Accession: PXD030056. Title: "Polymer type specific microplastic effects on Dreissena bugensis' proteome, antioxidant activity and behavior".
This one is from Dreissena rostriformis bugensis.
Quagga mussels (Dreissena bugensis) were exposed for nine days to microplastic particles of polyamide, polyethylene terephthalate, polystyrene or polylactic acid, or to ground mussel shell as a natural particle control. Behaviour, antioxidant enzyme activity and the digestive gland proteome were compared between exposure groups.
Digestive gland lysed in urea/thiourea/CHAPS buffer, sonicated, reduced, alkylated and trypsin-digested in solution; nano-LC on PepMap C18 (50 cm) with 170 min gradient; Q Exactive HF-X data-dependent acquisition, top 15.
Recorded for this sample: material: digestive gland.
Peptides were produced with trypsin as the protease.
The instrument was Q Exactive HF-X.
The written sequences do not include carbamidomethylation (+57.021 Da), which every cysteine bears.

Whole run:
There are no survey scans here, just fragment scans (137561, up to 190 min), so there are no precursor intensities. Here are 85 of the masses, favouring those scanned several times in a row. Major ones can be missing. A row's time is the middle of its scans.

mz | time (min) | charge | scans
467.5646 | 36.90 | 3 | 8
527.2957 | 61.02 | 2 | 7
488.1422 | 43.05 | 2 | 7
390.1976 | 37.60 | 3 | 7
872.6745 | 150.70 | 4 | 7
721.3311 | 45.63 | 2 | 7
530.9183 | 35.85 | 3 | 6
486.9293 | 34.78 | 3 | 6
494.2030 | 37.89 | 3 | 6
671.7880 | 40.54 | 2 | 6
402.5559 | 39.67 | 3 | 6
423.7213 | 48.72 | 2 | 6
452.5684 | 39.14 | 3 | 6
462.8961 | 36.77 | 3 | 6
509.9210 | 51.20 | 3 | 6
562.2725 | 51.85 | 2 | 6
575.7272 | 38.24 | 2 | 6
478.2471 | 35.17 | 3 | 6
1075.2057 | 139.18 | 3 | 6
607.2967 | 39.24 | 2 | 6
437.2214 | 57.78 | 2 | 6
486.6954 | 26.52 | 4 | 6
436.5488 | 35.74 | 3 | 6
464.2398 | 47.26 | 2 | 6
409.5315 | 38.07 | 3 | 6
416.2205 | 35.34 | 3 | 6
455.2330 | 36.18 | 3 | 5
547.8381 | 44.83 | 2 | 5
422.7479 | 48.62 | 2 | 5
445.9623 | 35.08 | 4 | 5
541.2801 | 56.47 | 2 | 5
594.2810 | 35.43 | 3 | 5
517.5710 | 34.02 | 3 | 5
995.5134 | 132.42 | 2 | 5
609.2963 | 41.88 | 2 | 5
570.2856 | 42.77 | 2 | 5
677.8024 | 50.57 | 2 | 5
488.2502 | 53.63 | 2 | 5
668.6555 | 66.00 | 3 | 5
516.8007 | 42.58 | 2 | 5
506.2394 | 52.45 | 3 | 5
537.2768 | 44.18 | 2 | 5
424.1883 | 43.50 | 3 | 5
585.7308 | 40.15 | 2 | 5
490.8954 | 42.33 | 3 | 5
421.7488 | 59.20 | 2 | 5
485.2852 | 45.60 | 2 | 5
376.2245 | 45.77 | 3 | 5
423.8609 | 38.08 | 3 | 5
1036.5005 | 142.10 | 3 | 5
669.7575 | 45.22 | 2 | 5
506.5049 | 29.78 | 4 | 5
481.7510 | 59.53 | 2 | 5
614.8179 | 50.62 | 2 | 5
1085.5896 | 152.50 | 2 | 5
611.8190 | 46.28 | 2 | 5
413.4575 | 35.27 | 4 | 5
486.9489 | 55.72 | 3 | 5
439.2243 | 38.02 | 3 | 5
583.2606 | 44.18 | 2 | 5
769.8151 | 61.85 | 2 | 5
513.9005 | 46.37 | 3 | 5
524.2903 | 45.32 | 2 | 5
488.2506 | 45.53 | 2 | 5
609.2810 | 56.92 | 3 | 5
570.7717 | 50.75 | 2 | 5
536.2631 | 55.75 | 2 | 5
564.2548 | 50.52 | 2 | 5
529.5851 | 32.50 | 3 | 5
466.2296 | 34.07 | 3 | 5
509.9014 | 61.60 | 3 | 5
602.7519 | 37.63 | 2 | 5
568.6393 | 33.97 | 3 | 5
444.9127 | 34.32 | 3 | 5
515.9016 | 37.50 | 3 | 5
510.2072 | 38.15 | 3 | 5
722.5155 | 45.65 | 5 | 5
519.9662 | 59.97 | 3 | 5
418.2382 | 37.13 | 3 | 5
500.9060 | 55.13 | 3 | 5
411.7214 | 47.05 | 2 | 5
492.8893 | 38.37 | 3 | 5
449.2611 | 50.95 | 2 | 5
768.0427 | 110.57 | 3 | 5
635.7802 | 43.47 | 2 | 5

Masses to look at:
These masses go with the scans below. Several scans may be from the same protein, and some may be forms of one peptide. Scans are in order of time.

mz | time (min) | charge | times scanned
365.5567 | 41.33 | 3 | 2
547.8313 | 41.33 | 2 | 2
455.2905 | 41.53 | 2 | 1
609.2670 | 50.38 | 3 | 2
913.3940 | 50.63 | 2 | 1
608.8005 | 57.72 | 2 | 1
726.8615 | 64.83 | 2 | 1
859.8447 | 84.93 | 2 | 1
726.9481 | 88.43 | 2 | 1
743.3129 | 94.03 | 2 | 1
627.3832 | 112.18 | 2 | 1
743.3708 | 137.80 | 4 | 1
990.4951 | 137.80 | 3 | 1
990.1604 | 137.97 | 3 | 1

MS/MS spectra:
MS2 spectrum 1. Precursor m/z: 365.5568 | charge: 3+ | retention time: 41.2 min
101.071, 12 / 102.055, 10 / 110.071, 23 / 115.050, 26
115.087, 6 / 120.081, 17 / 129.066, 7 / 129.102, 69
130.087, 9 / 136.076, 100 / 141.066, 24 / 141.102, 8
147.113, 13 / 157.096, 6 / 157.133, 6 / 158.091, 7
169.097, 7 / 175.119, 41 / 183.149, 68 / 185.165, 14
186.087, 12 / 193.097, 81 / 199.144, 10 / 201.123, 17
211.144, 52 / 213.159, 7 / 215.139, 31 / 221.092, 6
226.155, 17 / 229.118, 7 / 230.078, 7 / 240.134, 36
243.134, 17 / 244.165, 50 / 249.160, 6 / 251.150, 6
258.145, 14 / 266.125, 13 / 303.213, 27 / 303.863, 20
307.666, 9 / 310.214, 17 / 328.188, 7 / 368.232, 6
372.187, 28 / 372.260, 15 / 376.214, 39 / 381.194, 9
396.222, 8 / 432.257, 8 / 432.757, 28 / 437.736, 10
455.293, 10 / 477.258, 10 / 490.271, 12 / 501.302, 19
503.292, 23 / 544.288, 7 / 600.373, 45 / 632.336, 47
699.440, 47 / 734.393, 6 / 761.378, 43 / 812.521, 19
Best hit: GGAPLVVEKPK
Posterior probability: 99%
Not ruled out: nothing close
Source protein: Eukaryotic translation initiation factor 3 subunit C (DPMN_006469, A0A9D4MRZ6, Dreissena polymorpha)
Marked peaks:
129.102	y1-18
244.165	y2
699.440	y6
600.373	y5
115.050	b2
303.863	y8^3+
812.521	y7
501.302	y4
226.155	y2-18
310.214	internal PLV
372.260	y3
147.113	y1
186.087	b3
455.293	y8^2+
102.055	imm E
130.087	y1-17
396.222	b5
158.091	a3
328.188	internal VVE

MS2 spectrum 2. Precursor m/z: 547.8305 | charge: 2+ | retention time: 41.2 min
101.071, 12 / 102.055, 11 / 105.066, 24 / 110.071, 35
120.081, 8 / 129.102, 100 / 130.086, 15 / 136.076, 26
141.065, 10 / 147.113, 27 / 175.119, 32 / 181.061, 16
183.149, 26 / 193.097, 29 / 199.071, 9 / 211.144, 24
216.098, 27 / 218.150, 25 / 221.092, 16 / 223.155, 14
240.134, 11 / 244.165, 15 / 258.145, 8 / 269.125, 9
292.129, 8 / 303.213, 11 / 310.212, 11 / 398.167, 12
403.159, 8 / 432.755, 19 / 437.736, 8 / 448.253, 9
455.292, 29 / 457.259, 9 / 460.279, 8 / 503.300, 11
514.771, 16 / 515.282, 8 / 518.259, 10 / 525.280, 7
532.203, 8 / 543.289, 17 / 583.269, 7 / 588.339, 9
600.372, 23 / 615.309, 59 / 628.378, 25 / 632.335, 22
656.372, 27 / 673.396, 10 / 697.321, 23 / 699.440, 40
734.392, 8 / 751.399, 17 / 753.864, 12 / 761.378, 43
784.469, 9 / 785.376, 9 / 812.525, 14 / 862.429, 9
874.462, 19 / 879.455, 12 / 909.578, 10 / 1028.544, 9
Same neutral mass as scan 1, in a different charge state and at about the same time. The peaks in common include scan 1's y1, y2, y5, y6, y7 and y8^2+.
Best hit: GGAPLVVEKPK
Posterior probability: 90%
Not ruled out: nothing close
Source protein: Eukaryotic translation initiation factor 3 subunit C (DPMN_006469, A0A9D4MRZ6, Dreissena polymorpha)
Marked peaks:
129.102	y1-18
699.440	y6
455.292	y8^2+
147.113	y1
600.372	y5
244.165	y2
130.086	y1-17
812.525	y7
102.055	imm E
909.578	y8

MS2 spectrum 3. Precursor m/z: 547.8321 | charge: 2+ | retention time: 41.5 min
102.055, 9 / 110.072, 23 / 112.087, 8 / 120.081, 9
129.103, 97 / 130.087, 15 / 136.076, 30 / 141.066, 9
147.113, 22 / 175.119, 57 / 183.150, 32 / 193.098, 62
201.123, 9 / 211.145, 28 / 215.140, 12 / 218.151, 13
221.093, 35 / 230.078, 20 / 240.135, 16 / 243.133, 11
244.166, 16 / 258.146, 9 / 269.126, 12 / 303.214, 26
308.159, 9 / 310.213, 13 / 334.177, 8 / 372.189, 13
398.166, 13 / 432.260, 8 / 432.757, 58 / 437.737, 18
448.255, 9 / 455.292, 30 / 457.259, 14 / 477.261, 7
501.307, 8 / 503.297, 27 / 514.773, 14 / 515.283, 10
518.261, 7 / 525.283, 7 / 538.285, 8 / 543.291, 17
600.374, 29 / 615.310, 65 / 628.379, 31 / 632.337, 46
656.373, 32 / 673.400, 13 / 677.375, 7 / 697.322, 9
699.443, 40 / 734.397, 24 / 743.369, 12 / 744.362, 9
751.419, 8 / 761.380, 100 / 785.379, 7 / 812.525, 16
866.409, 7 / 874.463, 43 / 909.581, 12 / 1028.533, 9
The same neutral mass as scan 1, at another charge and at about the same time. Shared peaks include scan 1's y1, y2, y4, y5, y6, y7 and y8^2+.
Best hit: GGAPLVVEKPK
Posterior probability: 90%
Not ruled out: nothing close
Source protein: Eukaryotic translation initiation factor 3 subunit C (DPMN_006469, A0A9D4MRZ6, Dreissena polymorpha)
Marked peaks:
129.103	y1-18
699.443	y6
455.292	y8^2+
600.374	y5
147.113	y1
244.166	y2
812.525	y7
130.087	y1-17
909.581	y8
102.055	imm E
501.307	y4

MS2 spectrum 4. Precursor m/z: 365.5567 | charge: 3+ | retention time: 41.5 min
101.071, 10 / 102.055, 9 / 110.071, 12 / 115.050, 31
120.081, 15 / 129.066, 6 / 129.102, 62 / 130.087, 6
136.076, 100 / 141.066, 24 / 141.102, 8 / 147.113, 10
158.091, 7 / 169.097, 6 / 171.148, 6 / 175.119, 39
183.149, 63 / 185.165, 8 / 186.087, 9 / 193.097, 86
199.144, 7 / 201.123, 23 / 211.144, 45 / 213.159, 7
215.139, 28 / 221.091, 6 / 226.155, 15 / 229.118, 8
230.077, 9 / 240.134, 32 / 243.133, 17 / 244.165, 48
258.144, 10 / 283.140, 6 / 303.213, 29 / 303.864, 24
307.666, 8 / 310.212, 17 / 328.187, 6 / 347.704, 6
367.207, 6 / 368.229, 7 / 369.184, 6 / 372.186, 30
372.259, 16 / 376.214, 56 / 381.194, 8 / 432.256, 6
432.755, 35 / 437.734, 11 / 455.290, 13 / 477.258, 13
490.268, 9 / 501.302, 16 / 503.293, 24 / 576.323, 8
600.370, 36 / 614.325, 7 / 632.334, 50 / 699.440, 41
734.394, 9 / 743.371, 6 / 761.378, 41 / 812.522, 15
Same precursor as scan 1 and at about the same time. Shared peaks include that scan's y2, y3, y4, y5, y6, y7, y8^2+ and y8^3+.
Best hit: GGAPLVVEKPK
Posterior probability: 99%
Not ruled out: nothing close
Source protein: Eukaryotic translation initiation factor 3 subunit C (DPMN_006469, A0A9D4MRZ6, Dreissena polymorpha)
Marked peaks:
129.102	y1-18
244.165	y2
699.440	y6
600.370	y5
115.050	b2
303.864	y8^3+
372.259	y3
501.302	y4
812.522	y7
226.155	y2-18
455.290	y8^2+
147.113	y1
186.087	b3
102.055	imm E
158.091	a3
283.140	b4
130.087	y1-17

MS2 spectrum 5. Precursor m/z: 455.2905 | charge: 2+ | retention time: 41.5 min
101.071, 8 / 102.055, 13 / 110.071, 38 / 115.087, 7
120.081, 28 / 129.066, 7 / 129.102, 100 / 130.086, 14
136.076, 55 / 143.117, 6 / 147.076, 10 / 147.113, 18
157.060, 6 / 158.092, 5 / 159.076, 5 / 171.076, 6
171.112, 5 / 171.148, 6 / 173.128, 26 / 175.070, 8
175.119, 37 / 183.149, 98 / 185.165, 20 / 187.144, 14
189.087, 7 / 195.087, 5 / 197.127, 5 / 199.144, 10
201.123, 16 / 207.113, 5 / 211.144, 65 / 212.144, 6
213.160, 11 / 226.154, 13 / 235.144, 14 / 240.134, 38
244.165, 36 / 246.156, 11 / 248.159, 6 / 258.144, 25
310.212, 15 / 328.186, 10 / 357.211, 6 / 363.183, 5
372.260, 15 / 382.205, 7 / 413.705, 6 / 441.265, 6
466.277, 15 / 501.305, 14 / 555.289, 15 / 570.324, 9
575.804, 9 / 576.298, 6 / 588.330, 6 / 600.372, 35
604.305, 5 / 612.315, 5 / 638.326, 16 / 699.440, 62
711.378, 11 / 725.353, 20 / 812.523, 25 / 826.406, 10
Compared with scan 2, this peptide measures about 185.08 Da lighter. Shared peaks include that scan's y1, y2, y5, y6 and y7.
Best hit: PLVVEKPK
Posterior probability: 99%
Not ruled out: nothing close
Source protein: Eukaryotic translation initiation factor 3 subunit C (DPMN_006469, A0A9D4MRZ6, Dreissena polymorpha)
Marked peaks:
129.102	y1-18
183.149	a2
211.144	b2
699.440	y6
244.165	y2
600.372	y5
812.523	y7
147.113	y1
372.260	y3
310.212	b3
130.086	y1-17
501.305	y4
226.154	y2-18
102.055	imm E
328.186	internal VVE
357.211	internal VEK

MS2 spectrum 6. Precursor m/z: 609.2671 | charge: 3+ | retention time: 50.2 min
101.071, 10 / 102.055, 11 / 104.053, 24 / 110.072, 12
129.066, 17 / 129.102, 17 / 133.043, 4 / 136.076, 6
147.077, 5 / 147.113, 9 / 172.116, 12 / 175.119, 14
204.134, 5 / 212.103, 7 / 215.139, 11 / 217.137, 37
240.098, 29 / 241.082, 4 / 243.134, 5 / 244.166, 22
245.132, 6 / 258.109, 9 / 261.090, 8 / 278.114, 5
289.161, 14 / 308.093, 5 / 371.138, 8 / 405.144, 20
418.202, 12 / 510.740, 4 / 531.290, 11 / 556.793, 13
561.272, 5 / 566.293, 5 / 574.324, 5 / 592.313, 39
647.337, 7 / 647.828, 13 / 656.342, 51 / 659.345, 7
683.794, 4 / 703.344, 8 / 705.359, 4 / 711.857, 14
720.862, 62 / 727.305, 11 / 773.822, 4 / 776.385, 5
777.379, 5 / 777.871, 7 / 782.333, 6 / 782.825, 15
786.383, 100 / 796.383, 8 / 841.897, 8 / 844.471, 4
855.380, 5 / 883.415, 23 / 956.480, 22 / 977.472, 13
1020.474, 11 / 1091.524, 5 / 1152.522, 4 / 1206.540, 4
Best hit: M[Oxidation]LQACDAHSTEYVER
Posterior probability: 90%
Not ruled out: nothing close
Source protein: Eukaryotic translation initiation factor 3 subunit C (DPMN_006469, A0A9D4MRZ6, Dreissena polymorpha)
Marked peaks:
104.053	imm M
883.415	y7
175.119	y1
110.072	imm H
102.055	imm E
1020.474	y8
101.071	imm Q
796.383	y6
136.076	imm Y
566.293	y4
683.794	y11^2+
133.043	imm C(cam)
1206.540	y10
510.740	y8^2+

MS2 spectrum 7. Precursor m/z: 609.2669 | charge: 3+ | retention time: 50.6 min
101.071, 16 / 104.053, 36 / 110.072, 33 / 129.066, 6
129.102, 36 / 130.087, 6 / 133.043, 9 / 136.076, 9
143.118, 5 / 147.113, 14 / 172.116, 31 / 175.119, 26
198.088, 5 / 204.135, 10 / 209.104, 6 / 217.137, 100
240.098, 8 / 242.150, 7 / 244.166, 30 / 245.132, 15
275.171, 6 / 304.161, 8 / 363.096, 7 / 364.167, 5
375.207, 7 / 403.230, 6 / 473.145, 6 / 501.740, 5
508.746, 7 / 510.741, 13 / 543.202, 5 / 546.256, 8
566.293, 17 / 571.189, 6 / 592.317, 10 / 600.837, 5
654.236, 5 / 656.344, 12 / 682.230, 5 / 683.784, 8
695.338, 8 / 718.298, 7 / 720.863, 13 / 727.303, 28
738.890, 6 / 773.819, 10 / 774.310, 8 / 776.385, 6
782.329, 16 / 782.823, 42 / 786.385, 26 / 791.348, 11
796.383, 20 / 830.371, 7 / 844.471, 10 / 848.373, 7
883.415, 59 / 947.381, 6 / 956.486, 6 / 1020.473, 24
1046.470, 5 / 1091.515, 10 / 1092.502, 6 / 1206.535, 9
Same precursor as scan 6 and at about the same time. Shared peaks include scan 6's y1, y4, y6, y7, y8, y8^2+, y10 and y11^2+.
Best hit: M[Oxidation]LQACDAHSTEYVER
Posterior probability: 99%
Not ruled out: nothing close
Source protein: Eukaryotic translation initiation factor 3 subunit C (DPMN_006469, A0A9D4MRZ6, Dreissena polymorpha)
Marked peaks:
883.415	y7
104.053	imm M
110.072	imm H
175.119	y1
1020.473	y8
796.383	y6
566.293	y4
101.071	imm Q
510.741	y8^2+
1091.515	y9
1206.535	y10
136.076	imm Y
133.043	imm C(cam)
683.784	y11^2+
695.338	y5
546.256	y9^2+
304.161	y2
403.230	y3
501.740	y8-18^2+

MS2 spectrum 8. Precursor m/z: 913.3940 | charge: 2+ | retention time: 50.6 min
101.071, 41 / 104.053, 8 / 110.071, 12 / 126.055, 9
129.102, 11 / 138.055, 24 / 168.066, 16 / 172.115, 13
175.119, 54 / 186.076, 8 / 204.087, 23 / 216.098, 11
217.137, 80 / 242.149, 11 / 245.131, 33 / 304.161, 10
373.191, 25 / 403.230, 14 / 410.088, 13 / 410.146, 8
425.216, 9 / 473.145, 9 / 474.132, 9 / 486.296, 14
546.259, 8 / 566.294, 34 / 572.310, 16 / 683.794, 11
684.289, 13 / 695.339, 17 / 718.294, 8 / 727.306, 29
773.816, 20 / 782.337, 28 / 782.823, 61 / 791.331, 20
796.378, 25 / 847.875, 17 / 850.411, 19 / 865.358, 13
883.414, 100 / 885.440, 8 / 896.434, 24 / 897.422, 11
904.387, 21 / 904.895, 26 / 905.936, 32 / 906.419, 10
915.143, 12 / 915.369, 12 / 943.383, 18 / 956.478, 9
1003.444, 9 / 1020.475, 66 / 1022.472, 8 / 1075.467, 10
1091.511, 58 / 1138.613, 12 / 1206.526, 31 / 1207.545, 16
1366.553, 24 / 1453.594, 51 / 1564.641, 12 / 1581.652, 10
Same neutral mass as scan 7, in a different charge state and at about the same time. The peaks in common include that scan's y5, y6, y7, y8, y9, y9^2+, y10 and y11^2+.
Best hit: M[Oxidation]LQACDAHSTEYVER
Posterior probability: 98%
Not ruled out: nothing close
Source protein: Eukaryotic translation initiation factor 3 subunit C (DPMN_006469, A0A9D4MRZ6, Dreissena polymorpha)
Marked peaks:
883.414	y7
1020.475	y8
1091.511	y9
175.119	y1
101.071	imm Q
566.294	y4
1206.526	y10
904.895	prec-17^2+
796.378	y6
1366.553	y11
904.387	prec-18^2+
943.383	b8
695.339	y5
403.230	y3
110.071	imm H
683.794	y11^2+
304.161	y2
1003.444	y8-17
546.259	y9^2+
104.053	imm M

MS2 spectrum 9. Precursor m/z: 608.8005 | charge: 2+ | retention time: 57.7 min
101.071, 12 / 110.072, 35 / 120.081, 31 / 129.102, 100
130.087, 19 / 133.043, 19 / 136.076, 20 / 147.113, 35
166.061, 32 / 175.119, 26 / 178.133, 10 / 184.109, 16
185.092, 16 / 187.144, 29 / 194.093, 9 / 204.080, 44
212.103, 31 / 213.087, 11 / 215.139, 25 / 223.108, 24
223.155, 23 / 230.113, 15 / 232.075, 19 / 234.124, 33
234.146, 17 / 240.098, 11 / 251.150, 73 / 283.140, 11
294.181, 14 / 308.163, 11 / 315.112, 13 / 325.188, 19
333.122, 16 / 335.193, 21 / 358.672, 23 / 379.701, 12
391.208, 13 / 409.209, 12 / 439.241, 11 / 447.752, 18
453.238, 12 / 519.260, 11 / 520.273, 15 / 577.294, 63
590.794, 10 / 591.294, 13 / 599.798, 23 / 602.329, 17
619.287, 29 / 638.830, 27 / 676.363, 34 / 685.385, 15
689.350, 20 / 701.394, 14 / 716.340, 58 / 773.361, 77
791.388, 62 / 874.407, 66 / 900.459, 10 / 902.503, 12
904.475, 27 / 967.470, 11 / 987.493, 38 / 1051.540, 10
Best hit: QTLTGPPESMR
Posterior probability: 99%
Not ruled out: nothing close
Source protein: Eukaryotic translation initiation factor 3 subunit C (DPMN_006469, A0A9D4MRZ6, Dreissena polymorpha)
Marked peaks:
773.361	y7
874.407	y8
716.340	y6
987.493	y9
212.103	b2-18
619.287	y5
175.119	y1
599.798	prec-18^2+
358.672	y6^2+
325.188	b3-18
230.113	b2
101.071	a1
213.087	b2-17
Looks chimeric with: LHGGKPANFLDVGGGATSK, 3+, precursor 609.32. Ions: y1 147.113, y2 234.146, b2 251.150, y3 335.193, y6 520.273, y7 577.294, y8 676.363, y9 791.388, y10 904.475, y11 1051.540

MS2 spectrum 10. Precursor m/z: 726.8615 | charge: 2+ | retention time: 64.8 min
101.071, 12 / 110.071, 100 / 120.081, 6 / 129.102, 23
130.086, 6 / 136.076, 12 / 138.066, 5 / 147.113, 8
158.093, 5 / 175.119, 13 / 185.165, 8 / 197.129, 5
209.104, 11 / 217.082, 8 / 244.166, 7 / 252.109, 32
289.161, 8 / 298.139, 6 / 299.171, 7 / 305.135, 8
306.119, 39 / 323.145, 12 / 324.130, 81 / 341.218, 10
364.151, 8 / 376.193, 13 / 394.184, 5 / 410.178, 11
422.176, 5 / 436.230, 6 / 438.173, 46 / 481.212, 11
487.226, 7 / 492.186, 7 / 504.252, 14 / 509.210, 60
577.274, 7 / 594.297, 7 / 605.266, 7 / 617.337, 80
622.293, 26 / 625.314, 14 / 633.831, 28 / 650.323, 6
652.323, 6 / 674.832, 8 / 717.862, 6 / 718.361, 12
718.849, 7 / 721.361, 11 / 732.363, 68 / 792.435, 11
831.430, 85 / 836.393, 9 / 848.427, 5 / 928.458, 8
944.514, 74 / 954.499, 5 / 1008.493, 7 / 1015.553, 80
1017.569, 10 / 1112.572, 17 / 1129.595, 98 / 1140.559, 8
Best hit: DAHNALVDIQSGGR
Posterior probability: 99%
Not ruled out: nothing close
Source protein: Eukaryotic translation initiation factor 3 subunit C (DPMN_006469, A0A9D4MRZ6, Dreissena polymorpha)
Marked peaks:
110.071	imm H
1129.595	y11
831.430	y8
324.130	b3
617.337	y6
1015.553	y10
944.514	y9
732.363	y7
509.210	b5
438.173	b4
306.119	b3-18
252.109	internal HN
633.831	y12^2+
622.293	b6
1112.572	y11-17
625.314	y12-17^2+
504.252	y5
175.119	y1
376.193	y4
323.145	internal AHN
101.071	imm Q
410.178	a4
721.361	b7
209.104	internal AH
481.212	a5
836.393	b8
289.161	y3
605.266	b6-17
594.297	a6
299.171	internal NAL
487.226	y5-17
492.186	b5-17
436.230	internal HNAL
717.862	prec-18^2+
394.184	internal AHNA
158.093	y1-17

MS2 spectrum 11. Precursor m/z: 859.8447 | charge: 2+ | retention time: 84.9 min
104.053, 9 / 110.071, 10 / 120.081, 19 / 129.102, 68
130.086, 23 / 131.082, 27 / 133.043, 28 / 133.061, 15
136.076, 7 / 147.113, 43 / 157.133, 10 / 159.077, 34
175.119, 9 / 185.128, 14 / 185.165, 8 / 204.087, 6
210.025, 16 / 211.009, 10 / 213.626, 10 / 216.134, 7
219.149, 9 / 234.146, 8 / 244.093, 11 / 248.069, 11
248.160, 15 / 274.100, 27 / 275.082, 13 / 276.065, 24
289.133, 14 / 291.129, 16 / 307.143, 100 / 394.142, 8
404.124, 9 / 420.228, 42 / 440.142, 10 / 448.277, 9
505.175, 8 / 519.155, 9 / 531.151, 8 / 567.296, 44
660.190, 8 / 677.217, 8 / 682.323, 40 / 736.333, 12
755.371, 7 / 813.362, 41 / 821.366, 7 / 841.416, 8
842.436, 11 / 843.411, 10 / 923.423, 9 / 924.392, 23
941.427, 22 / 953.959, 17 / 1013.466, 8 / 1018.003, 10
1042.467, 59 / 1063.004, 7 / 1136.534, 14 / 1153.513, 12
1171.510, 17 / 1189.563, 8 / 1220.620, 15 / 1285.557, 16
Best hit: unidentified

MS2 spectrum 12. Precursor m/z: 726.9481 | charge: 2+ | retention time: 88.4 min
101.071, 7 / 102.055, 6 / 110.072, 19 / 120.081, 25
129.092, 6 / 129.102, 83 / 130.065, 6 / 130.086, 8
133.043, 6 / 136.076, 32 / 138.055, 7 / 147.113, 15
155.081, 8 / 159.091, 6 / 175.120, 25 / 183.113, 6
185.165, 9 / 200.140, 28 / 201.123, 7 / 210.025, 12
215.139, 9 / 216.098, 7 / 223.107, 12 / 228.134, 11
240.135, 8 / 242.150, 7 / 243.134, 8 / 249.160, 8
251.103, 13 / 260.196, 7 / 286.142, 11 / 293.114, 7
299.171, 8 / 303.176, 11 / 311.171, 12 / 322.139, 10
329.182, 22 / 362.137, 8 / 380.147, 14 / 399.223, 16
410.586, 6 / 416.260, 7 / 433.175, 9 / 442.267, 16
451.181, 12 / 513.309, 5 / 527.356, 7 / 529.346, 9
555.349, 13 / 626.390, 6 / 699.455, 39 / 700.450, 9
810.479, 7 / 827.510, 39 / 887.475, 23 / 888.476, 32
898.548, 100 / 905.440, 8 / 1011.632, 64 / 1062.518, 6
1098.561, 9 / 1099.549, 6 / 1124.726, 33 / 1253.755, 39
Best hit: AKELLAQGLLLQR
Posterior probability: 99%
Not ruled out: nothing close
Source protein: Eukaryotic translation initiation factor 3 subunit C (DPMN_006469, A0A9D4MRZ6, Dreissena polymorpha)
Marked peaks:
898.548	y8
1011.632	y9
827.510	y7
699.455	y6
1253.755	y11
1124.726	y10
200.140	b2
175.120	y1
329.182	b3
442.267	b4
555.349	b5
311.171	b3-18
303.176	y2
529.346	y4
215.139	internal EL-28
299.171	internal QGL
243.134	internal EL
101.071	imm Q
242.150	internal LQ
416.260	y3
527.356	a5
810.479	y7-17
102.055	imm E
626.390	b6
183.113	b2-17

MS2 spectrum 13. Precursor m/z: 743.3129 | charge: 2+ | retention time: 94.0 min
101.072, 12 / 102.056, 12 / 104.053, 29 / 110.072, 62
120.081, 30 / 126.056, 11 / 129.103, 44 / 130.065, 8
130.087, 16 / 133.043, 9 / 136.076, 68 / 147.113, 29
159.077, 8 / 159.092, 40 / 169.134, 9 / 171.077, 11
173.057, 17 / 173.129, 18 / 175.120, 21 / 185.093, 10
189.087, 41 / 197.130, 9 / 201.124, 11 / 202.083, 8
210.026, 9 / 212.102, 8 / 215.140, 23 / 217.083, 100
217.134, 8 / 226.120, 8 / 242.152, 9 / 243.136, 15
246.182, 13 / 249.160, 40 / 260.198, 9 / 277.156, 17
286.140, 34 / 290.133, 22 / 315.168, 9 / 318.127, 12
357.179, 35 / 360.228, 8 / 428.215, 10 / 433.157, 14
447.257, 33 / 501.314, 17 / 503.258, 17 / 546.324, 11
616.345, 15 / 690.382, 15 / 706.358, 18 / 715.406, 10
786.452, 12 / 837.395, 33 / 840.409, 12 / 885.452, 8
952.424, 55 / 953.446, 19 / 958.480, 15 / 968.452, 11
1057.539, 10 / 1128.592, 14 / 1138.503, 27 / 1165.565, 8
Best hit: AEM[Oxidation]WDMCVSNVK
Posterior probability: 99%
Not ruled out: nothing close
Source protein: Eukaryotic translation initiation factor 3 subunit C (DPMN_006469, A0A9D4MRZ6, Dreissena polymorpha)
Marked peaks:
952.424	y8
129.103	y1-18
159.092	imm W
837.395	y7
447.257	y4
147.113	y1
104.053	imm M
1138.503	y9
706.358	y6
130.087	y1-17
433.157	internal WDM
246.182	y2
102.056	imm E
546.324	y5
133.043	imm C(cam)
360.228	y3

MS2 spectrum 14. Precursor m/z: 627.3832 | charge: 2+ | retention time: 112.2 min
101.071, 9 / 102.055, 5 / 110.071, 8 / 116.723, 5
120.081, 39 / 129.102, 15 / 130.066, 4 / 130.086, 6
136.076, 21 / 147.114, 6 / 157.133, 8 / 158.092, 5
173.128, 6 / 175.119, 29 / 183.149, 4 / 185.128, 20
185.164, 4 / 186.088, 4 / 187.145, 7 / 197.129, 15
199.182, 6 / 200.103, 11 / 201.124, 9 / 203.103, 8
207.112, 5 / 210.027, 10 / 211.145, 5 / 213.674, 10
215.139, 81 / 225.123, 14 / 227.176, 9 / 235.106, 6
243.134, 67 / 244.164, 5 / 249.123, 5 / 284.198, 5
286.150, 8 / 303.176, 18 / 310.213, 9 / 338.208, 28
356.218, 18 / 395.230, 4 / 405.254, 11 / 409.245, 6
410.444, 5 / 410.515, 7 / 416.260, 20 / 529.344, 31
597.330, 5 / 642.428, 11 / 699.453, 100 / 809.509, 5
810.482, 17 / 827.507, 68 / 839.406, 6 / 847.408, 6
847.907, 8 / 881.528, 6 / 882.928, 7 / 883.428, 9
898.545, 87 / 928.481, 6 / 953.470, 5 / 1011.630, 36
Relative to scan 12, this peptide measures about 199.13 Da lighter. Shared peaks include that scan's y1, y2, y3, y4, y6, y7, y8 and y9. Moved by the same mass: scan 12's b4 to 243.134 (b2 here), b5 to 356.218 (b3 here).
Best hit: ELLAQGLLLQR
Posterior probability: 99%
Not ruled out: nothing close
Source protein: Eukaryotic translation initiation factor 3 subunit C (DPMN_006469, A0A9D4MRZ6, Dreissena polymorpha)
Marked peaks:
699.453	y6
898.545	y8
215.139	a2
827.507	y7
243.134	b2
1011.630	y9
529.344	y4
175.119	y1
338.208	b3-18
185.128	internal LA
416.260	y3
303.176	y2
356.218	b3
810.482	y7-17
225.123	b2-18
642.428	y5
200.103	internal AQ
101.071	imm Q
227.176	internal LL
157.133	internal LA-28
286.150	y2-17
199.182	internal LL-28
881.528	y8-17
409.245	b4-18
284.198	internal GLL
102.055	a1
158.092	y1-17
186.088	internal QG

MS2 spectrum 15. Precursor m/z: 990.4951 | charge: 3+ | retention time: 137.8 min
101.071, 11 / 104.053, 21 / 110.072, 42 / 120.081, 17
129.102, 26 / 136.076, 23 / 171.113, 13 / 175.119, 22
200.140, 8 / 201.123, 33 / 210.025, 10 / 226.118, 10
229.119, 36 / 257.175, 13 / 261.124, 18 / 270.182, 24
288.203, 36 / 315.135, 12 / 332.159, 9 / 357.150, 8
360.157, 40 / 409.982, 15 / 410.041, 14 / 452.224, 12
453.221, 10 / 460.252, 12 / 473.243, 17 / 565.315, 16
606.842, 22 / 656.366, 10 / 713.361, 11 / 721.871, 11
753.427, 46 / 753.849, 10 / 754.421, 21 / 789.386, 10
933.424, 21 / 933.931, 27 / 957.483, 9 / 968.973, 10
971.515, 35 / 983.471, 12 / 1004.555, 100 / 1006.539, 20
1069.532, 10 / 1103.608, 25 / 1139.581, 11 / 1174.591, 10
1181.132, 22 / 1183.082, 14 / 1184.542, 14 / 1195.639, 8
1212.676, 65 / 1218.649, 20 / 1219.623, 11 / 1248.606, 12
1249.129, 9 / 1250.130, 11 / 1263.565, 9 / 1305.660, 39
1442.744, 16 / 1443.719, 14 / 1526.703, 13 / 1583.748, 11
Best hit: DLMLMSHLQDTIQHSDVPTQILYNR selected as M+1
Posterior probability: 99%
Not ruled out: nothing close
Source protein: Eukaryotic translation initiation factor 3 subunit C (DPMN_006469, A0A9D4MRZ6, Dreissena polymorpha)
Marked peaks:
1004.555	y8
110.072	imm H
360.157	b3
1305.660	y11
229.119	b2
201.123	a2
933.931	b16^2+ M+1
1103.608	y9
136.076	imm Y
175.119	y1
933.424	b16^2+
104.053	imm M
1218.649	y10
473.243	b4
565.315	y4
1442.744	y12
1183.082	y20^2+
1184.542	b10
1248.606	y21^2+
452.224	y3
721.871	y12^2+
713.361	y12-17^2+
1139.581	y19^2+
101.071	imm Q
1250.130	b22-18^2+
1069.532	b9
1174.591	y20-17^2+
332.159	a3

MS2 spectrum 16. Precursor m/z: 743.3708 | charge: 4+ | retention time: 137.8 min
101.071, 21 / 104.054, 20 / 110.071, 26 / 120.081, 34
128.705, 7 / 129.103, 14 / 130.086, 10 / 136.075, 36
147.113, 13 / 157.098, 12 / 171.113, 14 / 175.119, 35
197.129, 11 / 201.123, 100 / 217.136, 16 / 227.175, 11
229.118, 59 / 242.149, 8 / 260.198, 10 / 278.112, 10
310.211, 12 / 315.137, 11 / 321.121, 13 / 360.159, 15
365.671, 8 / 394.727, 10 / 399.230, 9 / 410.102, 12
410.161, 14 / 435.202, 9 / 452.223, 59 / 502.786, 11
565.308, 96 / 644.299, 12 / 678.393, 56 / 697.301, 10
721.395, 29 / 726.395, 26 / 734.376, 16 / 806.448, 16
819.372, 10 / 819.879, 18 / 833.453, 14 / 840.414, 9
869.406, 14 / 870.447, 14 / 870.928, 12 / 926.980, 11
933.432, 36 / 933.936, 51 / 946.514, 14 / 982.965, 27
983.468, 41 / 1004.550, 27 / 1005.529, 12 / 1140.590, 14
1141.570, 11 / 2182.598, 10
Best hit: DLMLMSHLQDTIQHSDVPTQILYNR selected as M+2
Posterior probability: 90%
Not ruled out: nothing close
Source protein: Eukaryotic translation initiation factor 3 subunit C (DPMN_006469, A0A9D4MRZ6, Dreissena polymorpha)
Marked peaks:
201.123	a2
565.308	y4
229.118	b2
452.223	y3
678.393	y5
933.936	b16^2+ M+1
983.468	b17^2+ M+1
136.075	imm Y
933.432	b16^2+
175.119	y1
982.965	b17^2+
1004.550	y8
110.071	imm H
101.071	imm Q
104.054	imm M
806.448	y6
360.159	b3
870.447	y22^3+
502.786	y8^2+
227.175	internal IL
197.129	internal VP
278.112	internal YN
435.202	y3-17
242.149	internal LQ

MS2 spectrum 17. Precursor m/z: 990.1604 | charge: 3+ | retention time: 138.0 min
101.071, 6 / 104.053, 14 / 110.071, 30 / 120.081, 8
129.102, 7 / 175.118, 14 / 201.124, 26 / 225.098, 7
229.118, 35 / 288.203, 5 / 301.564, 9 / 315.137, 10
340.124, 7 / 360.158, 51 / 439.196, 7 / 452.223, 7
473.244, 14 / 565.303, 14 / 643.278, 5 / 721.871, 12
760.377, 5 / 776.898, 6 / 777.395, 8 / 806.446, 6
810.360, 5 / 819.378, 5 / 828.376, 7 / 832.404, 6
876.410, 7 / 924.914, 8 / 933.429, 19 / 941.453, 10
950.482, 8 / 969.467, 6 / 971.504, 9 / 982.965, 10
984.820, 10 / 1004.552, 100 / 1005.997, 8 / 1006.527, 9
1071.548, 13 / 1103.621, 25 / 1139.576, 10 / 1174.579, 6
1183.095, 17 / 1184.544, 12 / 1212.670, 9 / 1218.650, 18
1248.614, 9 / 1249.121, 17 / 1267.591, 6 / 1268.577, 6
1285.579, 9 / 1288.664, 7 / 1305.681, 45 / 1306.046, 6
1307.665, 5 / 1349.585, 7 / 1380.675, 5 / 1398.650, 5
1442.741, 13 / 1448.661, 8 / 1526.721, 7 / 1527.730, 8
Best hit: DLMLMSHLQDTIQHSDVPTQILYNR
Posterior probability: 99%
Not ruled out: nothing close
Source protein: Eukaryotic translation initiation factor 3 subunit C (DPMN_006469, A0A9D4MRZ6, Dreissena polymorpha)
Marked peaks:
1004.552	y8
360.158	b3
1305.681	y11
229.118	b2
110.071	imm H
201.124	a2
1103.621	y9
933.429	b16^2+
1218.650	y10
1183.095	y20^2+
1249.121	y21^2+ M+1
473.244	b4
565.303	y4
104.053	imm M
175.118	y1
1442.741	y12
721.871	y12^2+
1184.544	b10
941.453	b8
982.965	b17^2+
1139.576	y19^2+
1285.579	b11
1248.614	y21^2+
950.482	y16^2+
777.395	y13-17^2+
1005.997	y17-17^2+
924.914	b16-17^2+
1527.730	b13 M+1
225.098	internal SH
1526.721	b13
340.124	internal HSD
1288.664	y11-17
828.376	b7
439.196	internal HSDV
452.223	y3
832.404	b14^2+
101.071	imm Q
1174.579	y20-17^2+
1268.577	b11-17
1267.591	b11-18
806.446	y6
776.898	y13-18^2+
810.360	b7-18
1380.675	b12-18

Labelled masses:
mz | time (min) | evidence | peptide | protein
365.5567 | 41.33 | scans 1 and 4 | GGAPLVVEKPK | Eukaryotic translation initiation factor 3 subunit C (A0A9D4MRZ6)
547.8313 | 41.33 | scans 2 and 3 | GGAPLVVEKPK | Eukaryotic translation initiation factor 3 subunit C (A0A9D4MRZ6)
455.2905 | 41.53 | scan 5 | PLVVEKPK | Eukaryotic translation initiation factor 3 subunit C (A0A9D4MRZ6)
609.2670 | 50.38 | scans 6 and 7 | M[Oxidation]LQACDAHSTEYVER | Eukaryotic translation initiation factor 3 subunit C (A0A9D4MRZ6)
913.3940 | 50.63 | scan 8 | M[Oxidation]LQACDAHSTEYVER | Eukaryotic translation initiation factor 3 subunit C (A0A9D4MRZ6)
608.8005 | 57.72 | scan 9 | QTLTGPPESMR | Eukaryotic translation initiation factor 3 subunit C (A0A9D4MRZ6)
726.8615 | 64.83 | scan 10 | DAHNALVDIQSGGR | Eukaryotic translation initiation factor 3 subunit C (A0A9D4MRZ6)
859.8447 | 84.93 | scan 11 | not assigned | -
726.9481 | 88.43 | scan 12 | AKELLAQGLLLQR | Eukaryotic translation initiation factor 3 subunit C (A0A9D4MRZ6)
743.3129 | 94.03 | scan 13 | AEM[Oxidation]WDMCVSNVK | Eukaryotic translation initiation factor 3 subunit C (A0A9D4MRZ6)
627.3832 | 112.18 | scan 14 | ELLAQGLLLQR | Eukaryotic translation initiation factor 3 subunit C (A0A9D4MRZ6)
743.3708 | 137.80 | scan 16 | DLMLMSHLQDTIQHSDVPTQILYNR selected as M+2 | Eukaryotic translation initiation factor 3 subunit C (A0A9D4MRZ6)
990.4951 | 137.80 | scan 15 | DLMLMSHLQDTIQHSDVPTQILYNR selected as M+1 | Eukaryotic translation initiation factor 3 subunit C (A0A9D4MRZ6)
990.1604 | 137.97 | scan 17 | DLMLMSHLQDTIQHSDVPTQILYNR | Eukaryotic translation initiation factor 3 subunit C (A0A9D4MRZ6)

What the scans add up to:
- Scans 1, 2, 3, 4, 5, 6, 7, 8, 9, 10, 12, 13, 14, 15, 16 and 17: 9 peptides of Eukaryotic translation initiation factor 3 subunit C (DPMN_006469, A0A9D4MRZ6, Dreissena polymorpha). These scans cover residues 337-347, 426-437, 487-501, 590-614, 631-657 and 727-737 of its 924 residues.